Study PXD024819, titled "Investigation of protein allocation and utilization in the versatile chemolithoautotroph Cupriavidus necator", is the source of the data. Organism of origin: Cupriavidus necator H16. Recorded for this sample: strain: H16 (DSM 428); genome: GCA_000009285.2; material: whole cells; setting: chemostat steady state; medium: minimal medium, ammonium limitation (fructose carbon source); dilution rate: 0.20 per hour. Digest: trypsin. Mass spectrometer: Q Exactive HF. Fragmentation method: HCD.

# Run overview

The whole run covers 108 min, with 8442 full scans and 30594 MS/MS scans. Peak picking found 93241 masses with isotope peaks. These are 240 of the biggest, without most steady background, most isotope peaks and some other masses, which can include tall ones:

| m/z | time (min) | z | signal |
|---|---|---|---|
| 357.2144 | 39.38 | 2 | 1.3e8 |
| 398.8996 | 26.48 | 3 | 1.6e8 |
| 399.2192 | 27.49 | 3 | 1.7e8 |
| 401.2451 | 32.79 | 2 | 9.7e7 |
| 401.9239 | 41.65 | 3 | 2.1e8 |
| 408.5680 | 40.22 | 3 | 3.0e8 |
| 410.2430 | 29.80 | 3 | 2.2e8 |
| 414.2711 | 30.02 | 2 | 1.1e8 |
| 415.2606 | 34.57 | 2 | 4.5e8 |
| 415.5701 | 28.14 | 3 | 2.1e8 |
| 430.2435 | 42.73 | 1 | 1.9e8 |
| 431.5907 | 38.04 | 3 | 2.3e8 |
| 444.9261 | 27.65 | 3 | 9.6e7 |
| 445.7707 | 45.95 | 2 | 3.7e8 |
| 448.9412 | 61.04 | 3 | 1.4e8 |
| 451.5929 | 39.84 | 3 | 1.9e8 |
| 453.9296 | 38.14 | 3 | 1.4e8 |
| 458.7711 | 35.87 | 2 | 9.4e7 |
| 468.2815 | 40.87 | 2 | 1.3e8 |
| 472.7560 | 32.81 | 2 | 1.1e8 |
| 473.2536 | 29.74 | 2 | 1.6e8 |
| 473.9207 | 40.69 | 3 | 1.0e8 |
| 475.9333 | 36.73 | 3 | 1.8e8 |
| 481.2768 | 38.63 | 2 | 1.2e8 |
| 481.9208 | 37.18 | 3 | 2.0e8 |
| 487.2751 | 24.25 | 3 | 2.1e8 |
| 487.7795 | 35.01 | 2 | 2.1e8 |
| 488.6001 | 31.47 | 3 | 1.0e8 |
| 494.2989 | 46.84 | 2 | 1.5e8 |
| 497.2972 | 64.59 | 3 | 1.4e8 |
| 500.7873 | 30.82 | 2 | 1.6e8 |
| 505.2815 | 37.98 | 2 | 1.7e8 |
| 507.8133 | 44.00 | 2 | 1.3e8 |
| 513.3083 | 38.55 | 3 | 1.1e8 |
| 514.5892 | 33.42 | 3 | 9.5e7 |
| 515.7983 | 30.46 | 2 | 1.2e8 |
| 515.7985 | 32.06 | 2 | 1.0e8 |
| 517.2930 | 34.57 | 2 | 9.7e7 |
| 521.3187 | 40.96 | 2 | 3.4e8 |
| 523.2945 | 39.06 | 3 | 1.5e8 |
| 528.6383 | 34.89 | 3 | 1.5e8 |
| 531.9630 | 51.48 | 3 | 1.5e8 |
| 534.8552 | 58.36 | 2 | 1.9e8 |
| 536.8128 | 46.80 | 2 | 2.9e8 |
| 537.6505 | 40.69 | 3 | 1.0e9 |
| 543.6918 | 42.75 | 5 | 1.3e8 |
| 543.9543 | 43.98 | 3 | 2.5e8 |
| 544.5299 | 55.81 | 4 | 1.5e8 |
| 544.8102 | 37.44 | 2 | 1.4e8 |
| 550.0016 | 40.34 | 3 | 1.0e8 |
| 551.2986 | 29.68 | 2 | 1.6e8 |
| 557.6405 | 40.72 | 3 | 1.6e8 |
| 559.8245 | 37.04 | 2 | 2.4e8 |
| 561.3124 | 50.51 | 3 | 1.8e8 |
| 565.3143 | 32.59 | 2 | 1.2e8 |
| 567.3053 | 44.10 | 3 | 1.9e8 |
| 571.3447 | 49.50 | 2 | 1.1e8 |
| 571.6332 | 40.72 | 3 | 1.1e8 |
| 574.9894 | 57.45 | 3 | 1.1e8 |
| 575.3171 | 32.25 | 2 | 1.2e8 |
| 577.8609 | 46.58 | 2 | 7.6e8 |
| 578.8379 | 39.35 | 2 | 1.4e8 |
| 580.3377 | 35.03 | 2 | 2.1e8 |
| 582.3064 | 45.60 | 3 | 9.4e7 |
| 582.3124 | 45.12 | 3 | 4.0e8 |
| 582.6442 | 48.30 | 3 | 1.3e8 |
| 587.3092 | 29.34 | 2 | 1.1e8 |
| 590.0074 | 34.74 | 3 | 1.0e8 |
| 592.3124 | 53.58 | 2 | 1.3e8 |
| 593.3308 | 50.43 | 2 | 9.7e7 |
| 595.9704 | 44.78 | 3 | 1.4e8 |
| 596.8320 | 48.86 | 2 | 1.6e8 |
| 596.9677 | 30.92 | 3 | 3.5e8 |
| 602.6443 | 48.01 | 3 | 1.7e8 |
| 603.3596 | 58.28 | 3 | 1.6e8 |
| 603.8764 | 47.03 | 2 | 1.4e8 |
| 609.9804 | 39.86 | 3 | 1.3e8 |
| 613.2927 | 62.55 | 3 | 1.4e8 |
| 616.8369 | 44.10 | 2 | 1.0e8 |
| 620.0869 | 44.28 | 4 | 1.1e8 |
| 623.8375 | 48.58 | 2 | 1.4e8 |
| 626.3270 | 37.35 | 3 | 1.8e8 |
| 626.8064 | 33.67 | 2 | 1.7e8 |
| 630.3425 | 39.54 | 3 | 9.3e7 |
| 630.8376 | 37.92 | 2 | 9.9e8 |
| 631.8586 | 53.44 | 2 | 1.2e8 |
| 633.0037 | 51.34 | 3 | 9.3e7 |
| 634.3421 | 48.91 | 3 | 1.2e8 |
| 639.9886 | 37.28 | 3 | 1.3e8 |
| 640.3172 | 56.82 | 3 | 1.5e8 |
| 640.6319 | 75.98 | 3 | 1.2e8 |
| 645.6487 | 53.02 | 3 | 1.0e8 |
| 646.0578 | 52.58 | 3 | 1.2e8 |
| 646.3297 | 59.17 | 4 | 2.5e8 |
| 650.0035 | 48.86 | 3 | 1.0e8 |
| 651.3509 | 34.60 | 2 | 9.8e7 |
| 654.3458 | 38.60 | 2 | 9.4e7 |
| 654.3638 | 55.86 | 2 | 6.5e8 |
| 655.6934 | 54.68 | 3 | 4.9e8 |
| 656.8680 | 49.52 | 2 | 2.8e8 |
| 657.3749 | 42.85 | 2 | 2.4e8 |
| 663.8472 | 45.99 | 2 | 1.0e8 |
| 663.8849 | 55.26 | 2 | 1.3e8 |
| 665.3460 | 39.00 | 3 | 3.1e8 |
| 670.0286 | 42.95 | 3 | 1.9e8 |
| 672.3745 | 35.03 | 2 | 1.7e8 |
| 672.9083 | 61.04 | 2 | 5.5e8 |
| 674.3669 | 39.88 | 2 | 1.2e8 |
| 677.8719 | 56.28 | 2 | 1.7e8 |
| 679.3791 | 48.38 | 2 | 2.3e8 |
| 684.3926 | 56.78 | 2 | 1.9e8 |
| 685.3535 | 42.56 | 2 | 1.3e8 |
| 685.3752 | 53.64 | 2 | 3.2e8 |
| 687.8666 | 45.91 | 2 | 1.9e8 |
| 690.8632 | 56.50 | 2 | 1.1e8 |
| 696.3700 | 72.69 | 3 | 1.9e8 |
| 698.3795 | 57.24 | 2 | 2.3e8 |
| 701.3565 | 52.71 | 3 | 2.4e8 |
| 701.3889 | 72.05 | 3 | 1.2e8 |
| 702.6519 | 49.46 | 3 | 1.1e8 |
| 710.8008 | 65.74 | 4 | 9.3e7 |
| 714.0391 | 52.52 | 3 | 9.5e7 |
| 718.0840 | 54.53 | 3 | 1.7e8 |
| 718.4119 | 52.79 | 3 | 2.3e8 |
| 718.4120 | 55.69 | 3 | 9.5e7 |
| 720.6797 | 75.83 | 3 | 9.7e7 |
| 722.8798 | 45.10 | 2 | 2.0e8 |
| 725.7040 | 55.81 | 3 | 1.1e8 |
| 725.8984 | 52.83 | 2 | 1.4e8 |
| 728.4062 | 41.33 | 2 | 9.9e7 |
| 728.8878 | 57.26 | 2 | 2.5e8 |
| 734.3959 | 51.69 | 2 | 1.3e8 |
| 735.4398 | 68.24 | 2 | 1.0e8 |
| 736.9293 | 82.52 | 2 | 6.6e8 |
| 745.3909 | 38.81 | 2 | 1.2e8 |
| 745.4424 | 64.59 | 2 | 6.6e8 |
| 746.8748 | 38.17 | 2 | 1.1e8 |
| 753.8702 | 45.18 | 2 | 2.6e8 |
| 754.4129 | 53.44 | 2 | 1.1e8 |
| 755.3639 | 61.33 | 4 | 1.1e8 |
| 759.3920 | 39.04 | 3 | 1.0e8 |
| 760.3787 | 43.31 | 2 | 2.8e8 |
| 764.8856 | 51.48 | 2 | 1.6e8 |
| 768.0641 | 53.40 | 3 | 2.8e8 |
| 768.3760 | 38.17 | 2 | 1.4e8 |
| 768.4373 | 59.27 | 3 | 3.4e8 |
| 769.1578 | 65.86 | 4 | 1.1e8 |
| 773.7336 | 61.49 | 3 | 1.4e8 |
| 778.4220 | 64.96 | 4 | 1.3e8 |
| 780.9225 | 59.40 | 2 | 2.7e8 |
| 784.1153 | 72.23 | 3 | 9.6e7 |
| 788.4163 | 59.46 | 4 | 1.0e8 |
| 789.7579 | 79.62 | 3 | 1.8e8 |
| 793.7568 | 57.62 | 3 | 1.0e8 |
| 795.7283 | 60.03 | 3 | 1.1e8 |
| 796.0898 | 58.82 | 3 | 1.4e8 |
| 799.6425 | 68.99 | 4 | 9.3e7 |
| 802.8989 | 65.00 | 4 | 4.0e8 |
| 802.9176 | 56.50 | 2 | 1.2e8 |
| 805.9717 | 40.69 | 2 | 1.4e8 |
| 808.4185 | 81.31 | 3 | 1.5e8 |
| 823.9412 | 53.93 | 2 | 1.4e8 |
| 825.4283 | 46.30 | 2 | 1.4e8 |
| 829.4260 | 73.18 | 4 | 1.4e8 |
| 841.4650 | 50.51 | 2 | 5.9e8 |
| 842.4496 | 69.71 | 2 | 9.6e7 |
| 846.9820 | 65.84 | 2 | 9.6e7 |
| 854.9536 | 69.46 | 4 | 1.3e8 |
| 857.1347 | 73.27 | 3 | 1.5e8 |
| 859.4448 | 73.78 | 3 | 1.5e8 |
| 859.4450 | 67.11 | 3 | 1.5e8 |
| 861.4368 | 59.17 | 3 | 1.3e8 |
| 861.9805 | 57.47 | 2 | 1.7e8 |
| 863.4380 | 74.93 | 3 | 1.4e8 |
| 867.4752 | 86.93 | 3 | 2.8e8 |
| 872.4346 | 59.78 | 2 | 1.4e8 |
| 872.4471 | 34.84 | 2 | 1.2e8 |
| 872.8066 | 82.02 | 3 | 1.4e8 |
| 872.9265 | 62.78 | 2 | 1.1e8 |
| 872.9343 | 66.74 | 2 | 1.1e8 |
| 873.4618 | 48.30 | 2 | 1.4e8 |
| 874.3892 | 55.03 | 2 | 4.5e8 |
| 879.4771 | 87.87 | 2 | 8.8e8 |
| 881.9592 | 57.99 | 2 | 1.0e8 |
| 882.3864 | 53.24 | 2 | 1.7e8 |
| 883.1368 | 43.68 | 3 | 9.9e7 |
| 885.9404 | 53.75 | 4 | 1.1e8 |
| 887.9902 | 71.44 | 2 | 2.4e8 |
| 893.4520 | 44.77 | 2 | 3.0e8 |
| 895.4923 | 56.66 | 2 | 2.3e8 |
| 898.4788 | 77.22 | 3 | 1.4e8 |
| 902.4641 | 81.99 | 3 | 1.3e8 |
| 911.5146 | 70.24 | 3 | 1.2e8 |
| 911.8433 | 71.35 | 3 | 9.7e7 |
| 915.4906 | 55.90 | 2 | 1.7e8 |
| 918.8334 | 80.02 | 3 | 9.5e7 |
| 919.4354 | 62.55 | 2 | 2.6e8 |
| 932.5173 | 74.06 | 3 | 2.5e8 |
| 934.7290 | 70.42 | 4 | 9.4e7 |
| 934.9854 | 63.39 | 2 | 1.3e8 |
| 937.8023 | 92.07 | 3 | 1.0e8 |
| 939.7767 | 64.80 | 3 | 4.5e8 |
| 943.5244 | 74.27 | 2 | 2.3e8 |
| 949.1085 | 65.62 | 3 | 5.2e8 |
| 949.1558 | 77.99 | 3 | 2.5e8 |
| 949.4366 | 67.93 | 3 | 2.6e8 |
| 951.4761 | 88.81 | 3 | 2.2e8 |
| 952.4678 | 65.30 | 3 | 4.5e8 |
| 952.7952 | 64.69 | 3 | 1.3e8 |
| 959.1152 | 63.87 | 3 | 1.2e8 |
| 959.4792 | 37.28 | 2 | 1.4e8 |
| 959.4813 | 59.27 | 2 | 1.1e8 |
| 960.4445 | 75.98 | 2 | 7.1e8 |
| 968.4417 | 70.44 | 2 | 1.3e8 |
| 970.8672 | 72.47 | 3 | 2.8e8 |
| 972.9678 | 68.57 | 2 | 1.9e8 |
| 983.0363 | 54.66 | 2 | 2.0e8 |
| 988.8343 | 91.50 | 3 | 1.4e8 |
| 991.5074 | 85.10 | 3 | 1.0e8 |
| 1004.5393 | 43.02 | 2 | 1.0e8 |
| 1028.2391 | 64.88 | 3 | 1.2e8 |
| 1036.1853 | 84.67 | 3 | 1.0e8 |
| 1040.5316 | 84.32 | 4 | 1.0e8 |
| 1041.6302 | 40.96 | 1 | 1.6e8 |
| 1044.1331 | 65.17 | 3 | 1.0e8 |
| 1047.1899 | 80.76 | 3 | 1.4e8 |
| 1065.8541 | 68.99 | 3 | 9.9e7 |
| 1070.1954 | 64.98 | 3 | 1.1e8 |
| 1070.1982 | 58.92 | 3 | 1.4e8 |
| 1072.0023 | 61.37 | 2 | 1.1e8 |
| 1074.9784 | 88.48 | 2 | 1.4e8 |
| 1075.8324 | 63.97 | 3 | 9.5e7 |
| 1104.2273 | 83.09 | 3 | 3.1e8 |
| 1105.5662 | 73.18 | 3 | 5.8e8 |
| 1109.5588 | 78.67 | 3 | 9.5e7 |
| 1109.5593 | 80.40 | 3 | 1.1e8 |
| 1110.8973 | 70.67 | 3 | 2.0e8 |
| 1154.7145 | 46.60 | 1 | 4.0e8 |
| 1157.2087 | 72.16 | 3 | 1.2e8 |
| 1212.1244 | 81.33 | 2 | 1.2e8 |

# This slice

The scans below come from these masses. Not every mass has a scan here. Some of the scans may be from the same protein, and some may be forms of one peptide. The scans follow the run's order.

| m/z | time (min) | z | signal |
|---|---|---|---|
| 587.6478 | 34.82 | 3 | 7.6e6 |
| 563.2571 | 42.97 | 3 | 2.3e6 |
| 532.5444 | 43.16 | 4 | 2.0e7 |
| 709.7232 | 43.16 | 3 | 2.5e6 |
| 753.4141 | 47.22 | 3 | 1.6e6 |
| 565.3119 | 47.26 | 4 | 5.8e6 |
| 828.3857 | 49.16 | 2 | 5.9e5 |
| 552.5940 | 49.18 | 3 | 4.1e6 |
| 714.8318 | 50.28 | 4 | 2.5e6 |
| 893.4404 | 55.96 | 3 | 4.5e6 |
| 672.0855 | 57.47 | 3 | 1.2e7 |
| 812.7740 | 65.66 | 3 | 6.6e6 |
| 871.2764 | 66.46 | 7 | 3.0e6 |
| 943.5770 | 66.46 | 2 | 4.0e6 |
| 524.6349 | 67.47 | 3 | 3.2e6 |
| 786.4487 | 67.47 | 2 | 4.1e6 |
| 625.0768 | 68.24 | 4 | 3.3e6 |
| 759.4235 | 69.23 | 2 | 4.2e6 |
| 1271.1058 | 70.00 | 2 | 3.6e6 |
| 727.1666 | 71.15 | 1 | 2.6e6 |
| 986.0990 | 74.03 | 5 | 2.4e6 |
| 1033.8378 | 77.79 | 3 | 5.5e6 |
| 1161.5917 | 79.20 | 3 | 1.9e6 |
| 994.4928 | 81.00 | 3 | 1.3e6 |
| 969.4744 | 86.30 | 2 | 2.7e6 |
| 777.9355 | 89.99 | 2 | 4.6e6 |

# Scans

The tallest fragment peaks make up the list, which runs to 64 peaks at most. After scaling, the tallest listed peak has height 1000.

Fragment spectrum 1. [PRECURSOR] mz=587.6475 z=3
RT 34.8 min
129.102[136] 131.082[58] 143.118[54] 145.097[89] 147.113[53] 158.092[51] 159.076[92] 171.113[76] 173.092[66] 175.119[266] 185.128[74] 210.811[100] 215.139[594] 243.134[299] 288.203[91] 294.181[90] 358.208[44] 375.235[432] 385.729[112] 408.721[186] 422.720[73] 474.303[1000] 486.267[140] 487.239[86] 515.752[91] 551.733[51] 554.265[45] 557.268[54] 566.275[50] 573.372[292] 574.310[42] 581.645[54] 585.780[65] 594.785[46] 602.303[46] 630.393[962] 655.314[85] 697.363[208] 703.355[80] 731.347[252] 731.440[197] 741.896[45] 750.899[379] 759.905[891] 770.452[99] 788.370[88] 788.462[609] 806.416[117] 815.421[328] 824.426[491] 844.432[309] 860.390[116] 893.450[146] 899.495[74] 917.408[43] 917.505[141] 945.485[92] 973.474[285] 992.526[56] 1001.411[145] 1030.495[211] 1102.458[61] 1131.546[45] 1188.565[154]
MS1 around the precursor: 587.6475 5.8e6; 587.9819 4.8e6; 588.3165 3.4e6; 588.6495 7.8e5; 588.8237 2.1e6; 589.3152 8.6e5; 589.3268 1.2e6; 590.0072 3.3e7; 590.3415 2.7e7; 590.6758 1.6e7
Leading candidate: LESRPGGFEGTGVVSIR (99%)
Source protein: CpaF family protein (cpaF2, Q0K4T6)
Assigned peaks: 131.082 internal-GT-CO, 158.092 y1-NH3+, 159.076 internal-GT, 175.119 y1+, 215.139 a2+, 243.134 b2+, 288.203 y2+, 358.208 y3-NH3+, 375.235 y3+, 385.729 y8-H2O++, 422.720 b8++, 474.303 y4+, 486.267 b4+, 487.239 b9++, 515.752 b10++, 557.268 b11-H2O++, 566.275 b11++, 573.372 y5+, 581.645 prec-H2O+++, 585.780 b12-H2O++, 594.785 b12++, 630.393 y6+, 697.363 b7+, 731.440 y7+, 750.899 y15-H2O++, 759.905 y15++, 770.452 y8-H2O+, 788.462 y8+, 815.421 y16-H2O++, 824.426 y16++, 844.432 b8+, 899.495 y9-H2O+, 917.505 y9+, 945.485 a9+, 973.474 b9+, 1030.495 b10+, 1131.546 b11+, 1188.565 b12+

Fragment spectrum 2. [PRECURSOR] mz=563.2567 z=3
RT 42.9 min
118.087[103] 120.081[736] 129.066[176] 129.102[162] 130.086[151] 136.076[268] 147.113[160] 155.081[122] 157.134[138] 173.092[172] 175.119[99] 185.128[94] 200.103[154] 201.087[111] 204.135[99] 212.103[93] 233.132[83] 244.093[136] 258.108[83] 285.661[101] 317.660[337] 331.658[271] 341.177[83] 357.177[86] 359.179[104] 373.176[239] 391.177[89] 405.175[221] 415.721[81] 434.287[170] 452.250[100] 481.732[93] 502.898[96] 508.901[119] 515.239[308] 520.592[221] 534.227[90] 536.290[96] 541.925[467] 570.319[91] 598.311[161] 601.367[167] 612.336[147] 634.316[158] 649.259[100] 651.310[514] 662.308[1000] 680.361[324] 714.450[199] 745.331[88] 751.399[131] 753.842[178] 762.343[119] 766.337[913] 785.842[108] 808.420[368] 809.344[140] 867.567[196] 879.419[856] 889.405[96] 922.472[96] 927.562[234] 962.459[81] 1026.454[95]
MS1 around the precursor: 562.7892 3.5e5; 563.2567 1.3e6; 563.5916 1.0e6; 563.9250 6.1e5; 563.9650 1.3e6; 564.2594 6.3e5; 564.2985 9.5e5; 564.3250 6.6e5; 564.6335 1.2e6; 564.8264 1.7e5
Leading candidate: M[Oxidation]RGPGFM[Oxidation]LDDRFDV (99%)
Source protein: CpaF family protein (cpaF2, Q0K4T6)
Assigned peaks: 118.087 y1+, 120.081 Imm-F, 155.081 internal-GP, 212.103 internal-GPG, 331.658 b6++, 405.175 b7++, 515.239 b5+, 534.227 internal-DDRF, 541.925 prec-CH4SO+++, 598.311 b6-CH4SO+, 634.316 a6+, 651.310 y5+, 662.308 b6+, 766.337 y6+, 785.842 b13++, 809.344 b7+, 879.419 y7+, 962.459 y8-CH4SO+, 1026.454 y8+

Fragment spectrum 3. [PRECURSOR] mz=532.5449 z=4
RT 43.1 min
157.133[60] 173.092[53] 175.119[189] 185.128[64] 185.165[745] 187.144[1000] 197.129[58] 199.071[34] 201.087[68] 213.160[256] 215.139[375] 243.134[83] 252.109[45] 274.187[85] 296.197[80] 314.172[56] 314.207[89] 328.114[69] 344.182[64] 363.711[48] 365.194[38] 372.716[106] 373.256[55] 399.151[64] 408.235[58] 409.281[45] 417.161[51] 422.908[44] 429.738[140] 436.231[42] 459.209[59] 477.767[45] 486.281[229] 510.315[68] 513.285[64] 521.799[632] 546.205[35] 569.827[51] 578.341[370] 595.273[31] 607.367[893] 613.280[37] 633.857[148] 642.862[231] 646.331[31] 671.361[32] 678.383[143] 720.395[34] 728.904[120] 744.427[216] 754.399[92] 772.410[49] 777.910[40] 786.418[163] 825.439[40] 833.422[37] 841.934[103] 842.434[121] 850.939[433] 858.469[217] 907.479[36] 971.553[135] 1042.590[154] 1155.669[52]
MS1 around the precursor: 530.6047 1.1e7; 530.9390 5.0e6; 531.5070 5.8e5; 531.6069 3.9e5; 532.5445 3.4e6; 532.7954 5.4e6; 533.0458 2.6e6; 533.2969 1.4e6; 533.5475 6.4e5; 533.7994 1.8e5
Leading candidate: VITIEDTAELALNHPHVVR (99%)
Source protein: CpaF family protein (cpaF2, Q0K4T6)
Assigned peaks: 157.133 internal-LA-CO, 173.092 internal-TA, 175.119 y1+, 185.128 internal-LA, 185.165 a2+, 187.144 internal-IT-CO, 197.129 internal-IT-H2O, 201.087 internal-AE, 213.160 b2+, 215.139 internal-IT, 243.134 internal-IE, 252.109 internal-NH, 274.187 y2+, 296.197 b3-H2O+, 314.172 internal-AEL, 314.207 b3+, 344.182 internal-TIE, 365.194 internal-LNH, 372.716 y6++, 373.256 y3+, 409.281 b4-H2O+, 417.161 internal-EDTA, 429.738 y7++, 436.231 internal-ALNH, 459.209 internal-TIED, 477.767 y8-NH3++, 486.281 y8++, 510.315 y4+, 513.285 y9-NH3++, 521.799 y9++, 569.827 y10-NH3++, 578.341 y10++, 607.367 y5+, 633.857 y11-H2O++, 642.862 y11++, 671.361 b6+, 678.383 y12++, 720.395 y13-NH3++, 728.904 y13++, 744.427 y6+, 754.399 b7-H2O+, 772.410 b7+, 777.910 y14-NH3++, 786.418 y14++, 825.439 b8-H2O+, 841.934 y15-H2O++, 842.434 y15-H2O++ isotope, 850.939 y15++, 858.469 y7+, 907.479 y16++, 971.553 y8+, 1042.590 y9+, 1155.669 y10+

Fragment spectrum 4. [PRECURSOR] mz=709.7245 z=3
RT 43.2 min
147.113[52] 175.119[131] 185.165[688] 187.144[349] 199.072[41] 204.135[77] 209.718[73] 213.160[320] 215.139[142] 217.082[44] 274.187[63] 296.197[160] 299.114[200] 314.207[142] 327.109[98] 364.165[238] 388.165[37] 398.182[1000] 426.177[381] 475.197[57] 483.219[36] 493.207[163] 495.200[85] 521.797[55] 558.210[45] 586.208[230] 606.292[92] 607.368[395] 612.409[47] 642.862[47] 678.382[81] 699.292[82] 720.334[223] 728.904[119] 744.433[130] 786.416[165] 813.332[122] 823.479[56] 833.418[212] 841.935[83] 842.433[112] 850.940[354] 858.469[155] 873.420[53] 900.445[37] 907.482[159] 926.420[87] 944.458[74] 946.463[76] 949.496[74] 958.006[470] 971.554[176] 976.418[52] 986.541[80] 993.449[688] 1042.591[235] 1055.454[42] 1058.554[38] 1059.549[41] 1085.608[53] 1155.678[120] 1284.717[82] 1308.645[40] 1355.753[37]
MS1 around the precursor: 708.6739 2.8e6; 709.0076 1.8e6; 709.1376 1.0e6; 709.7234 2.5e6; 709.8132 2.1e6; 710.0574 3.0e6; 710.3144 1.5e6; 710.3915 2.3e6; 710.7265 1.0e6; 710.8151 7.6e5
The same neutral mass as scan 3, in a different charge state and at about the same time. Recurring here: that scan's y9++, y10+, y11++, y12++, y13++, y14++, y15++ and y16++.
Leading candidate: VITIEDTAELALNHPHVVR (99%)
Source protein: CpaF family protein (cpaF2, Q0K4T6)
Assigned peaks: 175.119 y1+, 185.165 a2+, 187.144 internal-IT-CO, 199.072 internal-DT-H2O, 213.160 b2+, 215.139 internal-IT, 217.082 internal-DT, 274.187 y2+, 296.197 b3-H2O+, 314.207 b3+, 521.797 y9++, 607.368 y5+, 642.862 y11++, 678.382 y12++, 728.904 y13++, 744.433 y6+, 786.416 y14++, 841.935 y15-H2O++, 842.433 y15-NH3++, 850.940 y15++, 858.469 y7+, 907.482 y16++, 949.496 y17-NH3++, 958.006 y17++, 971.554 y8+, 1042.591 y9+, 1155.678 y10+, 1284.717 y11+, 1355.753 y12+

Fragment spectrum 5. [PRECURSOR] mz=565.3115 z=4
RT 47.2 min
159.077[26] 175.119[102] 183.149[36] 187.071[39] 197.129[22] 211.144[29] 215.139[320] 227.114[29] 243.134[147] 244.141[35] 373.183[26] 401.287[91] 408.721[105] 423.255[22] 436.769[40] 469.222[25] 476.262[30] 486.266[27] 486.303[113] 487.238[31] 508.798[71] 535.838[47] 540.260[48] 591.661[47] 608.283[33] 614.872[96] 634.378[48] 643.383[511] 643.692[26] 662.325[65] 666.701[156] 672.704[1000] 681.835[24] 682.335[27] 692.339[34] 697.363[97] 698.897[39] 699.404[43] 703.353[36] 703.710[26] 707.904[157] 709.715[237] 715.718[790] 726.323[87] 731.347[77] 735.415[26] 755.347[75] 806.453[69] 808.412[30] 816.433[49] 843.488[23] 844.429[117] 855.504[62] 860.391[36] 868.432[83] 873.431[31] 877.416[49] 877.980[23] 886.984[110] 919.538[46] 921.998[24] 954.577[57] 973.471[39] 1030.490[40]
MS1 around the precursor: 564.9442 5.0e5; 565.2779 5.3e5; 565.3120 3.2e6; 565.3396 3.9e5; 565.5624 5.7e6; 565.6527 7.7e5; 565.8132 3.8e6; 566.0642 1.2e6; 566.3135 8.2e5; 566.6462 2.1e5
Compared with scan 1, this peptide measures about 497.30 Da heavier. The peaks in common include scan 1's b2+, b4+, b7+, b8+, b9+, b9++, b10+ and y1+.
Leading candidate: LESRPGGFEGTGVVSIRDLLR (99%)
Source protein: CpaF family protein (cpaF2, Q0K4T6)
Assigned peaks: 159.077 internal-GT, 175.119 y1+, 187.071 internal-EG, 215.139 a2+, 243.134 b2+, 244.141 internal-SR, 373.183 internal-ESR, 401.287 y3+, 436.769 y7++, 486.266 b4+, 486.303 y8++, 487.238 b9++, 535.838 y9++, 591.661 y17+++, 614.872 y11++, 634.378 y12-H2O++, 643.383 y12++, 643.692 y18+++, 672.704 y19+++, 697.363 b7+, 698.897 y13-H2O++, 699.404 y13-H2O++ isotope, 707.904 y13++, 715.718 y20+++, 816.433 a8+, 844.429 b8+, 855.504 y7-NH3+, 877.980 y17-H2O++, 886.984 y17++, 954.577 y8-NH3+, 973.471 b9+, 1030.490 b10+

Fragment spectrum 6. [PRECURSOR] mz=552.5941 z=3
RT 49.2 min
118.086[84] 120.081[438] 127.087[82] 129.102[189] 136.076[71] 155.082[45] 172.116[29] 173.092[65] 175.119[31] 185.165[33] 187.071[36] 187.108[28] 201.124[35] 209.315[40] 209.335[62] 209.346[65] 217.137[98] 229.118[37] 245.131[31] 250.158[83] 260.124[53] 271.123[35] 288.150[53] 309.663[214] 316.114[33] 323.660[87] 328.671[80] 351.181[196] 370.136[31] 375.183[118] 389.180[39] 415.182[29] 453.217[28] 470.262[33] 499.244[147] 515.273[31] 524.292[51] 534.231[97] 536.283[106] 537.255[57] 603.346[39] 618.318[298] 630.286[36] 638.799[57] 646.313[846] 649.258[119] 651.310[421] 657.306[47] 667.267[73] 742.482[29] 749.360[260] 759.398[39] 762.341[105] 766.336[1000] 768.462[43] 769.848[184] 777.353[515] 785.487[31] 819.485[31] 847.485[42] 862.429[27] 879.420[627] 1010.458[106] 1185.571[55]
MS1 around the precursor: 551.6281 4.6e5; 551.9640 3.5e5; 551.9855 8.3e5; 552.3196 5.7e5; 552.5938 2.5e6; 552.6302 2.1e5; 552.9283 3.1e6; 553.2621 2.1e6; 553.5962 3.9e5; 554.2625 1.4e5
Against scan 2, the neutral mass is about 31.99 Da lighter. Shared peaks include that scan's y1+, y5+, y6+ and y7+. Moved by the same mass, divided by the ion's charge: that scan's b7+ to 777.353, b7++ to 389.180, b13++ to 769.848.
Leading candidate: MRGPGFMLDDRFDV (99%)
Source protein: CpaF family protein (cpaF2, Q0K4T6)
Assigned peaks: 118.086 y1+, 120.081 Imm-F, 127.087 internal-GP-CO, 155.082 internal-GP, 201.124 internal-LD-CO, 217.137 internal-ML-CO, 229.118 internal-LD, 245.131 internal-ML, 271.123 b2-NH3+, 288.150 b2+, 323.660 b6++, 389.180 b7++, 499.244 b5+, 534.231 internal-DDRF, 536.283 y4+, 618.318 a6+, 630.286 b11-NH3++, 638.799 b11++, 646.313 b6+, 651.310 y5+, 749.360 a7+, 766.336 y6+, 769.848 b13++, 777.353 b7+, 879.420 y7+, 1010.458 y8+

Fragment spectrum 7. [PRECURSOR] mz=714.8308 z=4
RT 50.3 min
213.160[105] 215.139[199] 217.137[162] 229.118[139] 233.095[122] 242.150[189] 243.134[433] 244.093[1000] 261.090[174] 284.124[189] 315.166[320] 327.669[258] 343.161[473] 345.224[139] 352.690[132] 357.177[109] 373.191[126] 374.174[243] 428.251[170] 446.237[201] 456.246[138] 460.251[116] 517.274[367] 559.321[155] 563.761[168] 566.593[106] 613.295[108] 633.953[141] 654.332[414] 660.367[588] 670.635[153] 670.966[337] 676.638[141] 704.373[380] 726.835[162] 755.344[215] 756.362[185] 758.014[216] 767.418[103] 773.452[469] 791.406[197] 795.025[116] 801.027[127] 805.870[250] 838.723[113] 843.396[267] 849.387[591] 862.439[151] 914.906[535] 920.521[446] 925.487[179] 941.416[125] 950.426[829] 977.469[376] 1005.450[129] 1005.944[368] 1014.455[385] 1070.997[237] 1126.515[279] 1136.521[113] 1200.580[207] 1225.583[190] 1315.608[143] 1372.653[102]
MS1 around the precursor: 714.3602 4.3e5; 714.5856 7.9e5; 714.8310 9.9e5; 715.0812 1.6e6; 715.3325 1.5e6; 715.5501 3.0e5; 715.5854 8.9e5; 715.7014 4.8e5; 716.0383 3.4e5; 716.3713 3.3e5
Leading candidate: GGEVLEMLQAMSTGHDGSMGTIHASSPR (99%)
Source protein: CpaF family protein (cpaF2, Q0K4T6)
Assigned peaks: 213.160 internal-VL, 215.139 internal-TI, 229.118 internal-EV, 233.095 internal-EM-CO, 242.150 internal-LQ, 243.134 internal-LE, 244.093 b3+, 261.090 internal-EM, 315.166 a4+, 327.669 y6++, 343.161 b4+, 373.191 internal-MLQ, 374.174 internal-LEM, 428.251 a5+, 446.237 y4+, 456.246 b5+, 517.274 y5+, 566.593 y17+++, 633.953 y19+++, 654.332 y6+, 676.638 y20+++, 726.835 y14++, 755.344 y15++, 758.014 y22+++, 767.418 y7+, 801.027 y23+++, 805.870 y16++, 838.723 y24+++, 849.387 y17++, 914.906 y18++, 925.487 y9+, 941.416 y19-H2O++, 950.426 y19++, 1005.450 y20-H2O++, 1005.944 y20-NH3++, 1014.455 y20++, 1070.997 y21++, 1136.521 y22++, 1200.580 y12+, 1315.608 y13+

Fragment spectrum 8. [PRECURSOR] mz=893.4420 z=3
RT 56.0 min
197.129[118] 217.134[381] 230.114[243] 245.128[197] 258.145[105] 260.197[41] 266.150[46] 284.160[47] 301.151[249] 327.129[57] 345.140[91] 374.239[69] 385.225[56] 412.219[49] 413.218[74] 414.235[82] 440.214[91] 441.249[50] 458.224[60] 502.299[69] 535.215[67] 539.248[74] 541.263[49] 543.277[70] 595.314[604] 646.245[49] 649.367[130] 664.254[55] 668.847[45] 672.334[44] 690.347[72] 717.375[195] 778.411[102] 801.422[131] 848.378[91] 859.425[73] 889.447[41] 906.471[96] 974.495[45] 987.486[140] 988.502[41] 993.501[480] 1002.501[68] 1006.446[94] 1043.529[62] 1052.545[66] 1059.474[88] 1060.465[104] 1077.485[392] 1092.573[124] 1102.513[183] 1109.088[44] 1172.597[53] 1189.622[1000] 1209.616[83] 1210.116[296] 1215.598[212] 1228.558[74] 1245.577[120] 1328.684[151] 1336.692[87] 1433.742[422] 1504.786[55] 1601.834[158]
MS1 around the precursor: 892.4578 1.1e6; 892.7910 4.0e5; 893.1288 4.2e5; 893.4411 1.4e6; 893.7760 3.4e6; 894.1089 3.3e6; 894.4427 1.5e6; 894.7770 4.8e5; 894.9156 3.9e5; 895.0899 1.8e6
Leading candidate: TQAIEFSDNAPAPFPVSQEFQNIK (99%)
Source protein: CpaF family protein (cpaF2, Q0K4T6)
Assigned peaks: 197.129 internal-PV, 217.134 internal-PF-CO, 230.114 b2+, 245.128 internal-PF, 260.197 y2+, 266.150 internal-PAP, 284.160 internal-PVS, 301.151 b3+, 327.129 internal-SQE-H2O, 345.140 internal-SQE, 374.239 y3+, 412.219 internal-PVSQ, 413.218 internal-PAPF, 414.235 b4+, 441.249 internal-PFPV, 502.299 y4+, 541.263 internal-PVSQE, 543.277 b5+, 595.314 y10++, 649.367 y5+, 668.847 y11++, 672.334 b6-H2O+, 690.347 b6+, 717.375 y12++, 778.411 y6+, 801.422 y14++, 889.447 y7-NH3+, 906.471 y7+, 993.501 y8+, 1006.446 b9+, 1059.474 b10-H2O+, 1060.465 b10-NH3+, 1077.485 b10+, 1092.573 y9+, 1172.597 y10-NH3+, 1189.622 y10+, 1228.558 b12-NH3+, 1245.577 b12+, 1336.692 y11+, 1433.742 y12+, 1504.786 y13+, 1601.834 y14+

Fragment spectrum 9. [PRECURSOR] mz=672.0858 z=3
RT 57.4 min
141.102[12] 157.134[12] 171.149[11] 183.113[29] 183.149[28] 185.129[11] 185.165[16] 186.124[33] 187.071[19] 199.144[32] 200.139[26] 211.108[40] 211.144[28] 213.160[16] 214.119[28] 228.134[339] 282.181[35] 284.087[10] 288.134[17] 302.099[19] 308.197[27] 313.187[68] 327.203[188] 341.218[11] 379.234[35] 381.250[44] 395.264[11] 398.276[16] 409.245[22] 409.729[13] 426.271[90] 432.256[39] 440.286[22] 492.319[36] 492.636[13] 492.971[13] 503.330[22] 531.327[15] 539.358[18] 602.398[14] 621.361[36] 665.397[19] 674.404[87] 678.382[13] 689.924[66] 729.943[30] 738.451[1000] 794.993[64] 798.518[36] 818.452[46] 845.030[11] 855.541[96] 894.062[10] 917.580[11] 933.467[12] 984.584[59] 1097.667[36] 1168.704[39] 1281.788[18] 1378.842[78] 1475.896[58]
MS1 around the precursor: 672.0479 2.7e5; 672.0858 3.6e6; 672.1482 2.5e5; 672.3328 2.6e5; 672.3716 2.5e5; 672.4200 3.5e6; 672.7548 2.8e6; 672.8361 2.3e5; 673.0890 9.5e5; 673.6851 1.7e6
Leading candidate: INVVIPPLALEGPVVSIRK (99%)
Source protein: CpaF family protein (cpaF2, Q0K4T6)
Assigned peaks: 157.134 internal-LA-CO, 171.149 internal-VV-CO, 183.149 internal-IP-CO, 185.129 internal-LA, 185.165 internal-VI-CO, 186.124 internal-NV-CO, 187.071 internal-EG, 199.144 internal-VV, 200.139 a2+, 211.108 b2-NH3+, 211.144 internal-IP, 213.160 internal-VI, 214.119 internal-NV, 228.134 b2+, 282.181 internal-PLA, 308.197 internal-IPP, 313.187 internal-NVV, 327.203 b3+, 379.234 internal-PPLA, 395.264 internal-PLAL, 398.276 a4+, 409.245 b4-NH3+, 426.271 b4+, 492.319 internal-PPLAL, 503.330 y4+, 539.358 b5+, 602.398 y5+, 621.361 internal-PPLALE, 689.924 y13++, 729.943 y14-NH3++, 738.451 y14++, 794.993 y15++, 798.518 y7+, 855.541 y8+, 894.062 y17++, 917.580 b9+, 984.584 y9+, 1097.667 y10+, 1168.704 y11+, 1281.788 y12+, 1378.842 y13+, 1475.896 y14+

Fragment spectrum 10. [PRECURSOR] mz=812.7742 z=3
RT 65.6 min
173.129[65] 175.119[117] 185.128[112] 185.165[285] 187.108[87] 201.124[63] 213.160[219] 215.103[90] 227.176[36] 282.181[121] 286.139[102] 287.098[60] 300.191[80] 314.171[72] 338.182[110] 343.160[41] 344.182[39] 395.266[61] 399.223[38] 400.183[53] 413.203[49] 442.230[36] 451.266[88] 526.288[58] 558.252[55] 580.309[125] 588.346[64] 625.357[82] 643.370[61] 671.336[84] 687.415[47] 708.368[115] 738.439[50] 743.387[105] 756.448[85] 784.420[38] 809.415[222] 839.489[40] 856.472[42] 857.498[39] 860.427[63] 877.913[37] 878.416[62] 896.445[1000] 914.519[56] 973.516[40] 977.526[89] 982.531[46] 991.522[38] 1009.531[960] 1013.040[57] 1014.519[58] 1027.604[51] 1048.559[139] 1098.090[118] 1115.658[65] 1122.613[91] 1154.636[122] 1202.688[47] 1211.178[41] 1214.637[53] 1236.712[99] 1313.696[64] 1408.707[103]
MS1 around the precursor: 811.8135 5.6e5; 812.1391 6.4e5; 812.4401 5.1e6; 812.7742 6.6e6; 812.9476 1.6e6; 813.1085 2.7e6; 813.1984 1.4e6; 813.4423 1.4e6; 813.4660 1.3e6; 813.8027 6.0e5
Leading candidate: IVSITEITGLGDNIISTQELYR at M+1 (99%)
Source protein: CpaF family protein (cpaF2, Q0K4T6)
Assigned peaks: 173.129 internal-SI-CO, 175.119 y1+, 185.165 a2+, 187.108 internal-VS, 201.124 internal-SI, 213.160 b2+, 227.176 internal-II, 282.181 b3-H2O+, 286.139 internal-LGD, 287.098 internal-GDN, 300.191 b3+, 338.182 y2+, 343.160 internal-DNI, 344.182 internal-ITE, 395.266 b4-H2O+, 400.183 internal-LGDN, 451.266 y3+, 580.309 y4+, 625.357 b6-H2O+, 643.370 b6+, 708.368 y5+, 738.439 b7-H2O+, 756.448 b7+, 809.415 y6+, 839.489 b8-H2O+, 857.498 b8+, 896.445 y7+, 914.519 b9+, 991.522 y8-H2O+, 1009.531 y8+, 1027.604 b10+, 1122.613 y9+, 1313.696 b13+, 1408.707 y12+

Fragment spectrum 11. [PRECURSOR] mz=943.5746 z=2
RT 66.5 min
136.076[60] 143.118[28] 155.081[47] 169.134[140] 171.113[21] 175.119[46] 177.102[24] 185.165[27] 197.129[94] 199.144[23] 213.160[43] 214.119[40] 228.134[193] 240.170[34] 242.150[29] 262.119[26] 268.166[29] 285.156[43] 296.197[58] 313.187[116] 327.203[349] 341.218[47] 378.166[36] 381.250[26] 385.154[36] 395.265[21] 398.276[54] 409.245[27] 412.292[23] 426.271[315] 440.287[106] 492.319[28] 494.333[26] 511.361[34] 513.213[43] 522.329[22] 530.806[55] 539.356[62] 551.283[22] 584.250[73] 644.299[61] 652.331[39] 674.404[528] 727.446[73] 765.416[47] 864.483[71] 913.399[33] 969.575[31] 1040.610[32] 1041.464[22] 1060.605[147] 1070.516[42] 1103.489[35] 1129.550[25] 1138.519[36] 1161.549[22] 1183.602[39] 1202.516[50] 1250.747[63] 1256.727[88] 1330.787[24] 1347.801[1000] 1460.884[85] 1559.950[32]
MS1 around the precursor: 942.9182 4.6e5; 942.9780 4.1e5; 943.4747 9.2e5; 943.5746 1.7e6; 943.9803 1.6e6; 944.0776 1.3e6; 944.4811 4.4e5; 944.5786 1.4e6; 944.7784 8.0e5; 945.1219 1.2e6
Relative to scan 9, the neutral mass is about 128.10 Da lighter. Shared peaks include scan 9's b2+, b3+, b4+ and b5+. Shifted by that mass: that scan's y8+ to 727.446 (y7+ here), y10+ to 969.575 (y9+ here), y11+ to 1040.610 (y10+ here), y13+ to 1250.747 (y12+ here), y14+ to 1347.801 (y13+ here).
Leading candidate: INVVIPPLALEGPVVSIR (99%)
Source protein: CpaF family protein (cpaF2, Q0K4T6)
Assigned peaks: 155.081 internal-GP, 169.134 internal-PV-CO, 175.119 y1+, 185.165 internal-VI-CO, 197.129 internal-PV, 199.144 internal-VV, 213.160 internal-VI, 214.119 internal-NV, 228.134 b2+, 296.197 internal-PVV, 313.187 internal-NVV, 327.203 b3+, 395.265 internal-PLAL, 398.276 a4+, 409.245 b4-NH3+, 426.271 b4+, 492.319 internal-PPLAL, 511.361 a5+, 522.329 b5-NH3+, 539.356 b5+, 674.404 y13++, 727.446 y7+, 969.575 y9+, 1040.610 y10+, 1250.747 y12+, 1347.801 y13+, 1460.884 y14+, 1559.950 y15+

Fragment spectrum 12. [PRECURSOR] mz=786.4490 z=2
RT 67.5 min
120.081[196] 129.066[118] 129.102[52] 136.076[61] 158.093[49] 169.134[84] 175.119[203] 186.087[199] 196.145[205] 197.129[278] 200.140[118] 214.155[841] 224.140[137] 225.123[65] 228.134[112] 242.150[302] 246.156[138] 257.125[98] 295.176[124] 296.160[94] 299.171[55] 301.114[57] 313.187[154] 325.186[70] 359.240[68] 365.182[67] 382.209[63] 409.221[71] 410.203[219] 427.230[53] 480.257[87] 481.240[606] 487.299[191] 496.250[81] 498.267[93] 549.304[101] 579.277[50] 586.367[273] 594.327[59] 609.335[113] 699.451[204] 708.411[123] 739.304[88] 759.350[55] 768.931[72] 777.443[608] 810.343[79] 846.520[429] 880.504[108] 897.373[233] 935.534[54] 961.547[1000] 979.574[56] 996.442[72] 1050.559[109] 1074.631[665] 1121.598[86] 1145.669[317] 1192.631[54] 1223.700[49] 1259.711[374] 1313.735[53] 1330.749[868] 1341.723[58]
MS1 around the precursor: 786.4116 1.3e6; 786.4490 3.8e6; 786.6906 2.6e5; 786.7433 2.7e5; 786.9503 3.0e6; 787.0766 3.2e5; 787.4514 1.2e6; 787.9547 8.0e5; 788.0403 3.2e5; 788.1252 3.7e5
Leading candidate: QIANAIDFIVQIAR (99%)
Source protein: CpaF family protein (cpaF2, Q0K4T6)
Assigned peaks: 120.081 Imm-F, 158.093 y1-NH3+, 175.119 y1+, 186.087 internal-AN, 200.140 internal-VQ-CO, 214.155 a2+, 224.140 b2-H2O+, 225.123 b2-NH3+, 228.134 internal-VQ, 242.150 b2+, 246.156 y2+, 257.125 internal-ANA, 295.176 b3-H2O+, 296.160 b3-NH3+, 299.171 internal-IAN, 313.187 b3+, 359.240 y3+, 409.221 b4-H2O+, 410.203 b4-NH3+, 427.230 b4+, 480.257 b5-H2O+, 481.240 b5-NH3+, 487.299 y4+, 498.267 b5+, 586.367 y5+, 594.327 b6-NH3+, 699.451 y6+, 777.443 prec-H2O++, 846.520 y7+, 961.547 y8+, 1074.631 y9+, 1145.669 y10+, 1259.711 y11+, 1330.749 y12+
Another precursor seems to contribute: DGQFTLNLEDDIVSAC[Carbamidomethyl]LMC[Carbamidomethyl]R/3 at m/z 786.36, with 301.114 b3+, 579.277 y4+, 739.304 y5+, 810.343 y6+, 897.373 y7+, 996.442 y8+

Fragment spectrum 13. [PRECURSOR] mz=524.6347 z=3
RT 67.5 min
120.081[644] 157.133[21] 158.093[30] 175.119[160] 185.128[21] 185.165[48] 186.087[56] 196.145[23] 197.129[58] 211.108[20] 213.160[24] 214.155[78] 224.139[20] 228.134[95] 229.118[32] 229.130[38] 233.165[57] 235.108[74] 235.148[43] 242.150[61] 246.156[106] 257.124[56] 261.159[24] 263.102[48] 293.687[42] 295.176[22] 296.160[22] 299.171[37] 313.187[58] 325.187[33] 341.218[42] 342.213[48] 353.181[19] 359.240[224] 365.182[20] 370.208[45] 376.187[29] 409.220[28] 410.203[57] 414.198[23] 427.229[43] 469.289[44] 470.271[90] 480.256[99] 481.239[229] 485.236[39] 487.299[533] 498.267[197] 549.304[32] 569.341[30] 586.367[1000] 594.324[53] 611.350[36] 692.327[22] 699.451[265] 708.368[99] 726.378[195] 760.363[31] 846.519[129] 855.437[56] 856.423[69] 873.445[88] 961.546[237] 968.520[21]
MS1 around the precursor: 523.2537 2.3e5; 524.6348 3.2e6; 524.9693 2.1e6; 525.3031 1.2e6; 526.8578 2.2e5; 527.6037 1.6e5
Same neutral mass as scan 12, in a different charge state and at about the same time. The peaks in common include that scan's y1+, y2+, y3+, y4+, y5+, y6+, y7+ and y8+.
Leading candidate: QIANAIDFIVQIAR (99%)
Source protein: CpaF family protein (cpaF2, Q0K4T6)
Assigned peaks: 120.081 Imm-F, 157.133 internal-IA-CO, 158.093 y1-NH3+, 175.119 y1+, 185.128 internal-IA, 185.165 internal-IV-CO, 186.087 internal-AN, 213.160 internal-IV, 214.155 a2+, 224.139 b2-H2O+, 228.134 internal-VQ, 229.118 internal-ID, 229.130 y2-NH3+, 233.165 internal-FI-CO, 235.108 internal-DF-CO, 242.150 b2+, 246.156 y2+, 257.124 internal-ANA, 261.159 internal-FI, 263.102 internal-DF, 293.687 y5++, 295.176 b3-H2O+, 296.160 b3-NH3+, 299.171 internal-IAN, 313.187 b3+, 341.218 internal-IVQ, 342.213 y3-NH3+, 359.240 y3+, 370.208 internal-IANA, 376.187 internal-IDF, 409.220 b4-H2O+, 410.203 b4-NH3+, 414.198 internal-NAID, 427.229 b4+, 469.289 y4-H2O+, 470.271 y4-NH3+, 480.256 b5-H2O+, 481.239 b5-NH3+, 487.299 y4+, 498.267 b5+, 569.341 y5-NH3+, 586.367 y5+, 594.324 b6-NH3+, 611.350 b6+, 699.451 y6+, 708.368 b7-H2O+, 726.378 b7+, 846.519 y7+, 855.437 b8-H2O+, 856.423 b8-NH3+, 873.445 b8+, 961.546 y8+, 968.520 b9-H2O+

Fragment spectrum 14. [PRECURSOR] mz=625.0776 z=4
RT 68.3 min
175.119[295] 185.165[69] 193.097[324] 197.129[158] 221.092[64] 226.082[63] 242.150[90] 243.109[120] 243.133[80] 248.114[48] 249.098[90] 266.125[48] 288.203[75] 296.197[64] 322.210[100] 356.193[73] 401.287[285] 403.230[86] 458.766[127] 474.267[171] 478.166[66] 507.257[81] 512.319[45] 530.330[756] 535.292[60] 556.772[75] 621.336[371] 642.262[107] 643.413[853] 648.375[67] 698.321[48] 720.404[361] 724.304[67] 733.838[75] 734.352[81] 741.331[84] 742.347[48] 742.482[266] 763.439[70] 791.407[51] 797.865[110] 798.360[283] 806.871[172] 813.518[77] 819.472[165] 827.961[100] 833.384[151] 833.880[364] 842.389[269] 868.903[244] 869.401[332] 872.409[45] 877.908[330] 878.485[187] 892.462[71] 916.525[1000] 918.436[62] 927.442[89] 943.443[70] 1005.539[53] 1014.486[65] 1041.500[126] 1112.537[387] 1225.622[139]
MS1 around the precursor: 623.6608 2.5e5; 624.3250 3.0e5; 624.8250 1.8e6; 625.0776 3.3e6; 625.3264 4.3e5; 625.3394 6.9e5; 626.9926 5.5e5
Leading candidate: not identified

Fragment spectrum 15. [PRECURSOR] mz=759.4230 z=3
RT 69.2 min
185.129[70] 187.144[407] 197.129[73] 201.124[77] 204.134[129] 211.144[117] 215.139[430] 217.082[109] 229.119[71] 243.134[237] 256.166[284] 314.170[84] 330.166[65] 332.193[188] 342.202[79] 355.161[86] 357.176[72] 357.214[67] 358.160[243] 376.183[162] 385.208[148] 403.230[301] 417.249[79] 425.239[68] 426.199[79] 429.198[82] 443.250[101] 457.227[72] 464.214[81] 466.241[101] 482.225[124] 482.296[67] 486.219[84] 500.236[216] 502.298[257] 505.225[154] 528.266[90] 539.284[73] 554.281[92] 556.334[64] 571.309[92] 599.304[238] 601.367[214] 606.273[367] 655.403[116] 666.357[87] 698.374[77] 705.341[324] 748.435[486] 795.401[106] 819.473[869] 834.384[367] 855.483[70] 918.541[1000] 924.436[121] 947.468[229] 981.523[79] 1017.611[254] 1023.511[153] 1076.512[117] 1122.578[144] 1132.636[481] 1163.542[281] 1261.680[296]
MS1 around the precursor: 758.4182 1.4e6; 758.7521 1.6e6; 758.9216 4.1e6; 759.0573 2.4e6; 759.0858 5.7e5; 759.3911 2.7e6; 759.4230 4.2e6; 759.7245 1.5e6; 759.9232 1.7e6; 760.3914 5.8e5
Leading candidate: TLTALLPEQAIVVEESISFGR at M+3 (90%)
Source protein: Acetolactate synthase large subunit (H16_B0589, Q0K3N8)
Assigned peaks: 187.144 a2+, 197.129 b2-H2O+, 215.139 b2+, 466.241 y4+, 482.296 b5-H2O+, 666.357 y6+, 795.401 y7+, 924.436 y8+, 1023.511 y9+, 1122.578 y10+

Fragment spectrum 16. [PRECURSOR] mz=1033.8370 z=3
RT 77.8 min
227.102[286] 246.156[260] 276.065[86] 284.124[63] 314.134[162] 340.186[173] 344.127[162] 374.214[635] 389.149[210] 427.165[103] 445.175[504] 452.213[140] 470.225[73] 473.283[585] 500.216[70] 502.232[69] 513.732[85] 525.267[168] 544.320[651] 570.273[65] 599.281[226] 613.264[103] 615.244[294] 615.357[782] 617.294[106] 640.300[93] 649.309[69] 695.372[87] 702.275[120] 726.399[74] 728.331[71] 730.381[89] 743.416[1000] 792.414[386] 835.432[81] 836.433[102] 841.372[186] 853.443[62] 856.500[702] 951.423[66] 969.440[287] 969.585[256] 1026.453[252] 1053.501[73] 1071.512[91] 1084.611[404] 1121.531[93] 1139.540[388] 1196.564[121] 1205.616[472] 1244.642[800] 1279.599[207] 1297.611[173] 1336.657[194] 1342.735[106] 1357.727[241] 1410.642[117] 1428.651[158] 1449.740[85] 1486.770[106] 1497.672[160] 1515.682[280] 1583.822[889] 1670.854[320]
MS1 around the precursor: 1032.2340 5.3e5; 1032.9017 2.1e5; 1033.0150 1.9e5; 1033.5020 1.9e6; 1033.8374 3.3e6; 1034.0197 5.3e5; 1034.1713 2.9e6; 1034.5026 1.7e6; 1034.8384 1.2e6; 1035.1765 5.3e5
Leading candidate: DPMTPADLQGLGTMSPEIC[Carbamidomethyl]DLLQAAVQAR at M+1 (98%)
Source protein: CpaF family protein (cpaF2, Q0K4T6)
Assigned peaks: 227.102 internal-PE, 246.156 y2+, 276.065 internal-C[Carbamidomethyl]D, 284.124 internal-PAD, 314.134 internal-SPE, 340.186 internal-PEI, 344.127 b3+, 374.214 y3+, 389.149 internal-IC[Carbamidomethyl]D, 427.165 b4-H2O+, 445.175 b4+, 473.283 y4+, 500.216 internal-PEIC[Carbamidomethyl], 502.232 internal-IC[Carbamidomethyl]DL, 525.267 internal-PADLQ, 544.320 y5+, 613.264 b6+, 615.244 internal-PEIC[Carbamidomethyl]D, 615.357 y6+, 728.331 internal-PEIC[Carbamidomethyl]DL, 743.416 y7+, 792.414 y14++, 841.372 b8+, 856.500 y8+, 951.423 b9-H2O+, 969.440 b9+, 969.585 y9+, 1026.453 b10+, 1084.611 y10+, 1121.531 b11-H2O+, 1139.540 b11+, 1196.564 b12+, 1244.642 y11+, 1279.599 b13-H2O+, 1297.611 b13+, 1357.727 y12+, 1410.642 b14-H2O+, 1428.651 b14+, 1486.770 y13+, 1497.672 b15-H2O+, 1515.682 b15+, 1583.822 y14+, 1670.854 y15+

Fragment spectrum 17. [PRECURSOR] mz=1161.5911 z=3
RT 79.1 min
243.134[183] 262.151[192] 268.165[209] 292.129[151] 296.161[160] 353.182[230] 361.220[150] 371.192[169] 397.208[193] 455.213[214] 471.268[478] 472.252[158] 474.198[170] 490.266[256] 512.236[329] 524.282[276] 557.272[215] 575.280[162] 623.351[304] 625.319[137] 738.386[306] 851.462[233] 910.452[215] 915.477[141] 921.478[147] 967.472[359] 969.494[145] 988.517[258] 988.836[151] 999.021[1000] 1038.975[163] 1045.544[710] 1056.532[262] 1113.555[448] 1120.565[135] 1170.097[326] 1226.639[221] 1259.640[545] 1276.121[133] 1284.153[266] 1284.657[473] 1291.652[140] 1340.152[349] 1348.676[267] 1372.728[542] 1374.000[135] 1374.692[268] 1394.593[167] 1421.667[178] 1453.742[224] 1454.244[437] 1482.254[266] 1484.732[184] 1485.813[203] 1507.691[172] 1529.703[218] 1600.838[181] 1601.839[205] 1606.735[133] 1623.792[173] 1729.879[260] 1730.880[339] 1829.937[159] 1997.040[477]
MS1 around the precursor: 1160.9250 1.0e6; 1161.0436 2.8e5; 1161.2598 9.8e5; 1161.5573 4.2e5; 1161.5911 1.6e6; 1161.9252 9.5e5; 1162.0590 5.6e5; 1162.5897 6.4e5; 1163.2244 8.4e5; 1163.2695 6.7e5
Leading candidate: ELAGFGPIEDLLNDPAVEDILVN[Deamidated]GHLDVYVSR at M+2 (90%)
Source protein: CpaF family protein (cpaF2, Q0K4T6)
Assigned peaks: 243.134 b2+, 262.151 y2+, 268.165 internal-GPI, 296.161 b3-H2O+, 353.182 b4-H2O+, 361.220 y3+, 371.192 b4+, 397.208 internal-GPIE, 455.213 internal-PIED, 512.236 internal-PAVED, 524.282 y4+, 557.272 b6-H2O+, 575.280 b6+, 623.351 y5+, 625.319 internal-PAVEDI, 851.462 y7+, 988.517 y8+, 999.021 y18++, 1045.544 y9+, 1056.532 y19++, 1113.555 y20++, 1170.097 y21++, 1226.639 y22++, 1259.640 y11+, 1284.153 y23++, 1284.657 y23++ isotope, 1340.152 y24-NH3++, 1348.676 y24++, 1372.728 y12+, 1453.742 y26++, 1454.244 y26++ isotope, 1482.254 y27++, 1484.732 b14+, 1485.813 y13+, 1600.838 y14+, 1601.839 y14+ isotope, 1729.879 y15+, 1730.880 y15+ isotope, 1997.040 y18+

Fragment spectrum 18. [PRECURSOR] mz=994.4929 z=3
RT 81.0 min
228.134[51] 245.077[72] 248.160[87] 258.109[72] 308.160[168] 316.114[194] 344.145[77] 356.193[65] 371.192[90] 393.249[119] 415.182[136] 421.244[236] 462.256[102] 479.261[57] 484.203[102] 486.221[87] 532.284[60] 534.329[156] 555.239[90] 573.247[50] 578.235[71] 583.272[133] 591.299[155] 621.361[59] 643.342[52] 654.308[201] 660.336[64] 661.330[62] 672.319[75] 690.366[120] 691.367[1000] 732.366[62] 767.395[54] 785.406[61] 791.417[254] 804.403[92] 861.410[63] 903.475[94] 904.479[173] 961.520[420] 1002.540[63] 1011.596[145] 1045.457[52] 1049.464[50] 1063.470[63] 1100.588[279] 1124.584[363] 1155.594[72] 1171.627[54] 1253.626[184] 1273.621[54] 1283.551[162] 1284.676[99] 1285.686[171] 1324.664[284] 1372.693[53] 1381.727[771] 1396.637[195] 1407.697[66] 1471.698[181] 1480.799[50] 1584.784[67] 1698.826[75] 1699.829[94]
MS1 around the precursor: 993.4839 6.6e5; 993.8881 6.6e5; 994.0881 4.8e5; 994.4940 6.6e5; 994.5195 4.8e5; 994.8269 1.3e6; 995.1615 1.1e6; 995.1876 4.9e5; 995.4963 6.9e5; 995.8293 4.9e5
Leading candidate: no reliable match

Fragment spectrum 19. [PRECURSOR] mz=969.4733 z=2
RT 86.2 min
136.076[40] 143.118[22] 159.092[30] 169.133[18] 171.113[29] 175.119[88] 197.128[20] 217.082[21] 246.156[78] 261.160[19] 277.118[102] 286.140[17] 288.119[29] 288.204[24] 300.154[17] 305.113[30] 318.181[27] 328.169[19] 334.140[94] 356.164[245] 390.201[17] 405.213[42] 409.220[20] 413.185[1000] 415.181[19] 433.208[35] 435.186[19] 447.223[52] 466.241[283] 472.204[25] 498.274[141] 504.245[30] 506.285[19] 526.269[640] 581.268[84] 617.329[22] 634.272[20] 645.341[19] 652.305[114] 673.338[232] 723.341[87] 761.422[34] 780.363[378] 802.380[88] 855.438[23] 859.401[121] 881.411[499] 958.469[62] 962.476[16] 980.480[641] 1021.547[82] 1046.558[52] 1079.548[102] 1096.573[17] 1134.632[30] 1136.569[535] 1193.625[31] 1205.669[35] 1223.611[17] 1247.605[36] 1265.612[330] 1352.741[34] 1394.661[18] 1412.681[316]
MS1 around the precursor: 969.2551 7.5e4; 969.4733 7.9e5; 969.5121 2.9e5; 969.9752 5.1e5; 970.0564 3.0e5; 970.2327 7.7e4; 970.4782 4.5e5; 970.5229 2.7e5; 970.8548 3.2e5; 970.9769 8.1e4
Leading candidate: C[Pyro-carbamidomethyl]VLGLFEGVVTGAADGYAR (70%)
Source protein: Acetolactate synthase large subunit (H16_B0589, Q0K3N8), if the peptide is right
Assigned peaks: 136.076 Imm-Y, 143.118 internal-LG-CO, 171.113 internal-LG, 175.119 y1+, 246.156 y2+, 261.160 internal-LF, 277.118 internal-FE, 286.140 internal-EGV, 318.181 internal-GLF, 328.169 a3+, 334.140 internal-FEG, 356.164 b3+, 390.201 internal-LFE, 409.220 y3+, 413.185 b4+, 433.208 internal-FEGV, 447.223 internal-GLFE, 466.241 y4+, 498.274 a5+, 526.269 b5+, 581.268 y5+, 645.341 a6+, 652.305 y6+, 673.338 b6+, 723.341 y7+, 780.363 y8+, 802.380 b7+, 859.401 b8+, 881.411 y9+, 958.469 b9+, 962.476 y10-H2O+, 980.480 y10+, 1079.548 y11+, 1136.569 y12+, 1247.605 y13-H2O+, 1265.612 y13+, 1394.661 y14-H2O+, 1412.681 y14+

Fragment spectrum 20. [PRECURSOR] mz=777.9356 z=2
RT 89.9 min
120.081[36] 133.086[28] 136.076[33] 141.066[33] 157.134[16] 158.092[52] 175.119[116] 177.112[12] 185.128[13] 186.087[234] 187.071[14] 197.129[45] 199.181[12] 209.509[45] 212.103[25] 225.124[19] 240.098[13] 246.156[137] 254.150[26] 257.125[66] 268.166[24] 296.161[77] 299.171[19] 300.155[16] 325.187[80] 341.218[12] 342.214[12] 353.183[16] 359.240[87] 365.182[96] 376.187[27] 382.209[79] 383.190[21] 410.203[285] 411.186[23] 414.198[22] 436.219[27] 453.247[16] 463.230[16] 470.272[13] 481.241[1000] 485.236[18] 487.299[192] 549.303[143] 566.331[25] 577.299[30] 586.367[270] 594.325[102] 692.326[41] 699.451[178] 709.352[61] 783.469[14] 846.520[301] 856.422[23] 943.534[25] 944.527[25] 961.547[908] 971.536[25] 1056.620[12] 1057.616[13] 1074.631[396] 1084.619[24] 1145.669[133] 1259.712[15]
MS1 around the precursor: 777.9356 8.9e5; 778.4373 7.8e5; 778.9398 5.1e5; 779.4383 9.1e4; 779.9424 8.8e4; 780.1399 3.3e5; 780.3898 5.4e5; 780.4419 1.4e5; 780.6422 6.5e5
Compared with scan 13, the neutral mass is about 17.03 Da lighter. Shared peaks include scan 13's y1+, y2+, y3+, y4+, y5+, y6+, y7+ and y8+. Shifted by that mass: scan 13's b2+ to 225.124, b3+ to 296.161, b4+ to 410.203, b5+ to 481.241, b6+ to 594.325.
Leading candidate: [Gln->pyro-Glu]-QIANAIDFIVQIAR (99%)
Source protein: CpaF family protein (cpaF2, Q0K4T6)
Assigned peaks: 120.081 Imm-F, 157.134 internal-IA-CO, 158.092 y1-NH3+, 175.119 y1+, 185.128 internal-IA, 186.087 internal-AN, 197.129 a2+, 225.124 b2+, 246.156 y2+, 257.125 internal-ANA, 268.166 a3+, 296.161 b3+, 299.171 internal-IAN, 300.155 internal-AID, 341.218 internal-IVQ, 342.214 y3-NH3+, 359.240 y3+, 376.187 internal-IDF, 382.209 a4+, 410.203 b4+, 414.198 internal-NAID, 453.247 a5+, 463.230 b5-H2O+, 470.272 y4-NH3+, 481.241 b5+, 487.299 y4+, 566.331 a6+, 577.299 b6-NH3+, 586.367 y5+, 594.325 b6+, 692.326 b7-NH3+, 699.451 y6+, 709.352 b7+, 846.520 y7+, 856.422 b8+, 943.534 y8-H2O+, 944.527 y8-NH3+, 961.547 y8+, 1056.620 y9-H2O+, 1057.616 y9-H2O+ isotope, 1074.631 y9+, 1145.669 y10+, 1259.712 y11+

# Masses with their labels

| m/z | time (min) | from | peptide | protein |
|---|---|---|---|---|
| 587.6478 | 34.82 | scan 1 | LESRPGGFEGTGVVSIR | cpaF2 |
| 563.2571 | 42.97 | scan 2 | M[Oxidation]RGPGFM[Oxidation]LDDRFDV | cpaF2 |
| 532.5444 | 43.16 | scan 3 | VITIEDTAELALNHPHVVR | cpaF2 |
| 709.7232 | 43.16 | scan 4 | VITIEDTAELALNHPHVVR | cpaF2 |
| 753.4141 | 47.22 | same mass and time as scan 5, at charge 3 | LESRPGGFEGTGVVSIRDLLR | cpaF2 |
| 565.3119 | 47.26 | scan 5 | LESRPGGFEGTGVVSIRDLLR | cpaF2 |
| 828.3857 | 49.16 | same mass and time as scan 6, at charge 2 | MRGPGFMLDDRFDV | cpaF2 |
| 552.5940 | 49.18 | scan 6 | MRGPGFMLDDRFDV | cpaF2 |
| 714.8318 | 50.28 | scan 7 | GGEVLEMLQAMSTGHDGSMGTIHASSPR | cpaF2 |
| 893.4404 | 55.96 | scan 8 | TQAIEFSDNAPAPFPVSQEFQNIK | cpaF2 |
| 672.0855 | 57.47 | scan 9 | INVVIPPLALEGPVVSIRK | cpaF2 |
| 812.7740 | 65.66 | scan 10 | IVSITEITGLGDNIISTQELYR at M+1 | cpaF2 |
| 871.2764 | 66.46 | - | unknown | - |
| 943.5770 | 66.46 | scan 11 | INVVIPPLALEGPVVSIR | cpaF2 |
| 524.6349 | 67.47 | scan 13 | QIANAIDFIVQIAR | cpaF2 |
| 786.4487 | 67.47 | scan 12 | QIANAIDFIVQIAR | cpaF2 |
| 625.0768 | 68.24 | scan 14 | unknown | - |
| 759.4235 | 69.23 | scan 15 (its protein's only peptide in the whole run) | TLTALLPEQAIVVEESISFGR at M+3 | Acetolactate synthase large subunit (Q0K3N8) (rests on one peptide) |
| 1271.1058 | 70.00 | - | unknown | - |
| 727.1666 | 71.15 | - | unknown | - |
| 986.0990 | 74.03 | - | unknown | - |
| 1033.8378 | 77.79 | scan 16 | DPMTPADLQGLGTMSPEIC[Carbamidomethyl]DLLQAAVQAR at M+1 | cpaF2 |
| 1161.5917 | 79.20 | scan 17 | ELAGFGPIEDLLNDPAVEDILVN[Deamidated]GHLDVYVSR at M+2 | cpaF2 |
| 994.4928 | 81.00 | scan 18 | unknown | - |
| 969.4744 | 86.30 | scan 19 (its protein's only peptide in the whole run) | C[Pyro-carbamidomethyl]VLGLFEGVVTGAADGYAR (uncertain) | Acetolactate synthase large subunit (Q0K3N8), if the peptide is right (rests on one peptide) |
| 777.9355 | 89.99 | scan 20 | [Gln->pyro-Glu]-QIANAIDFIVQIAR | cpaF2 |

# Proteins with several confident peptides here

- Scans 1, 2, 3, 4, 5, 6, 7, 8, 9, 10, 11, 12, 13, 16, 17 and 20: 12 peptides of CpaF family protein (cpaF2, Q0K4T6). These scans cover residues 2-25, 85-116, 165-183, 187-215, 245-284, 301-328, 353-366, 374-395 and 425-438 of its 438 residues.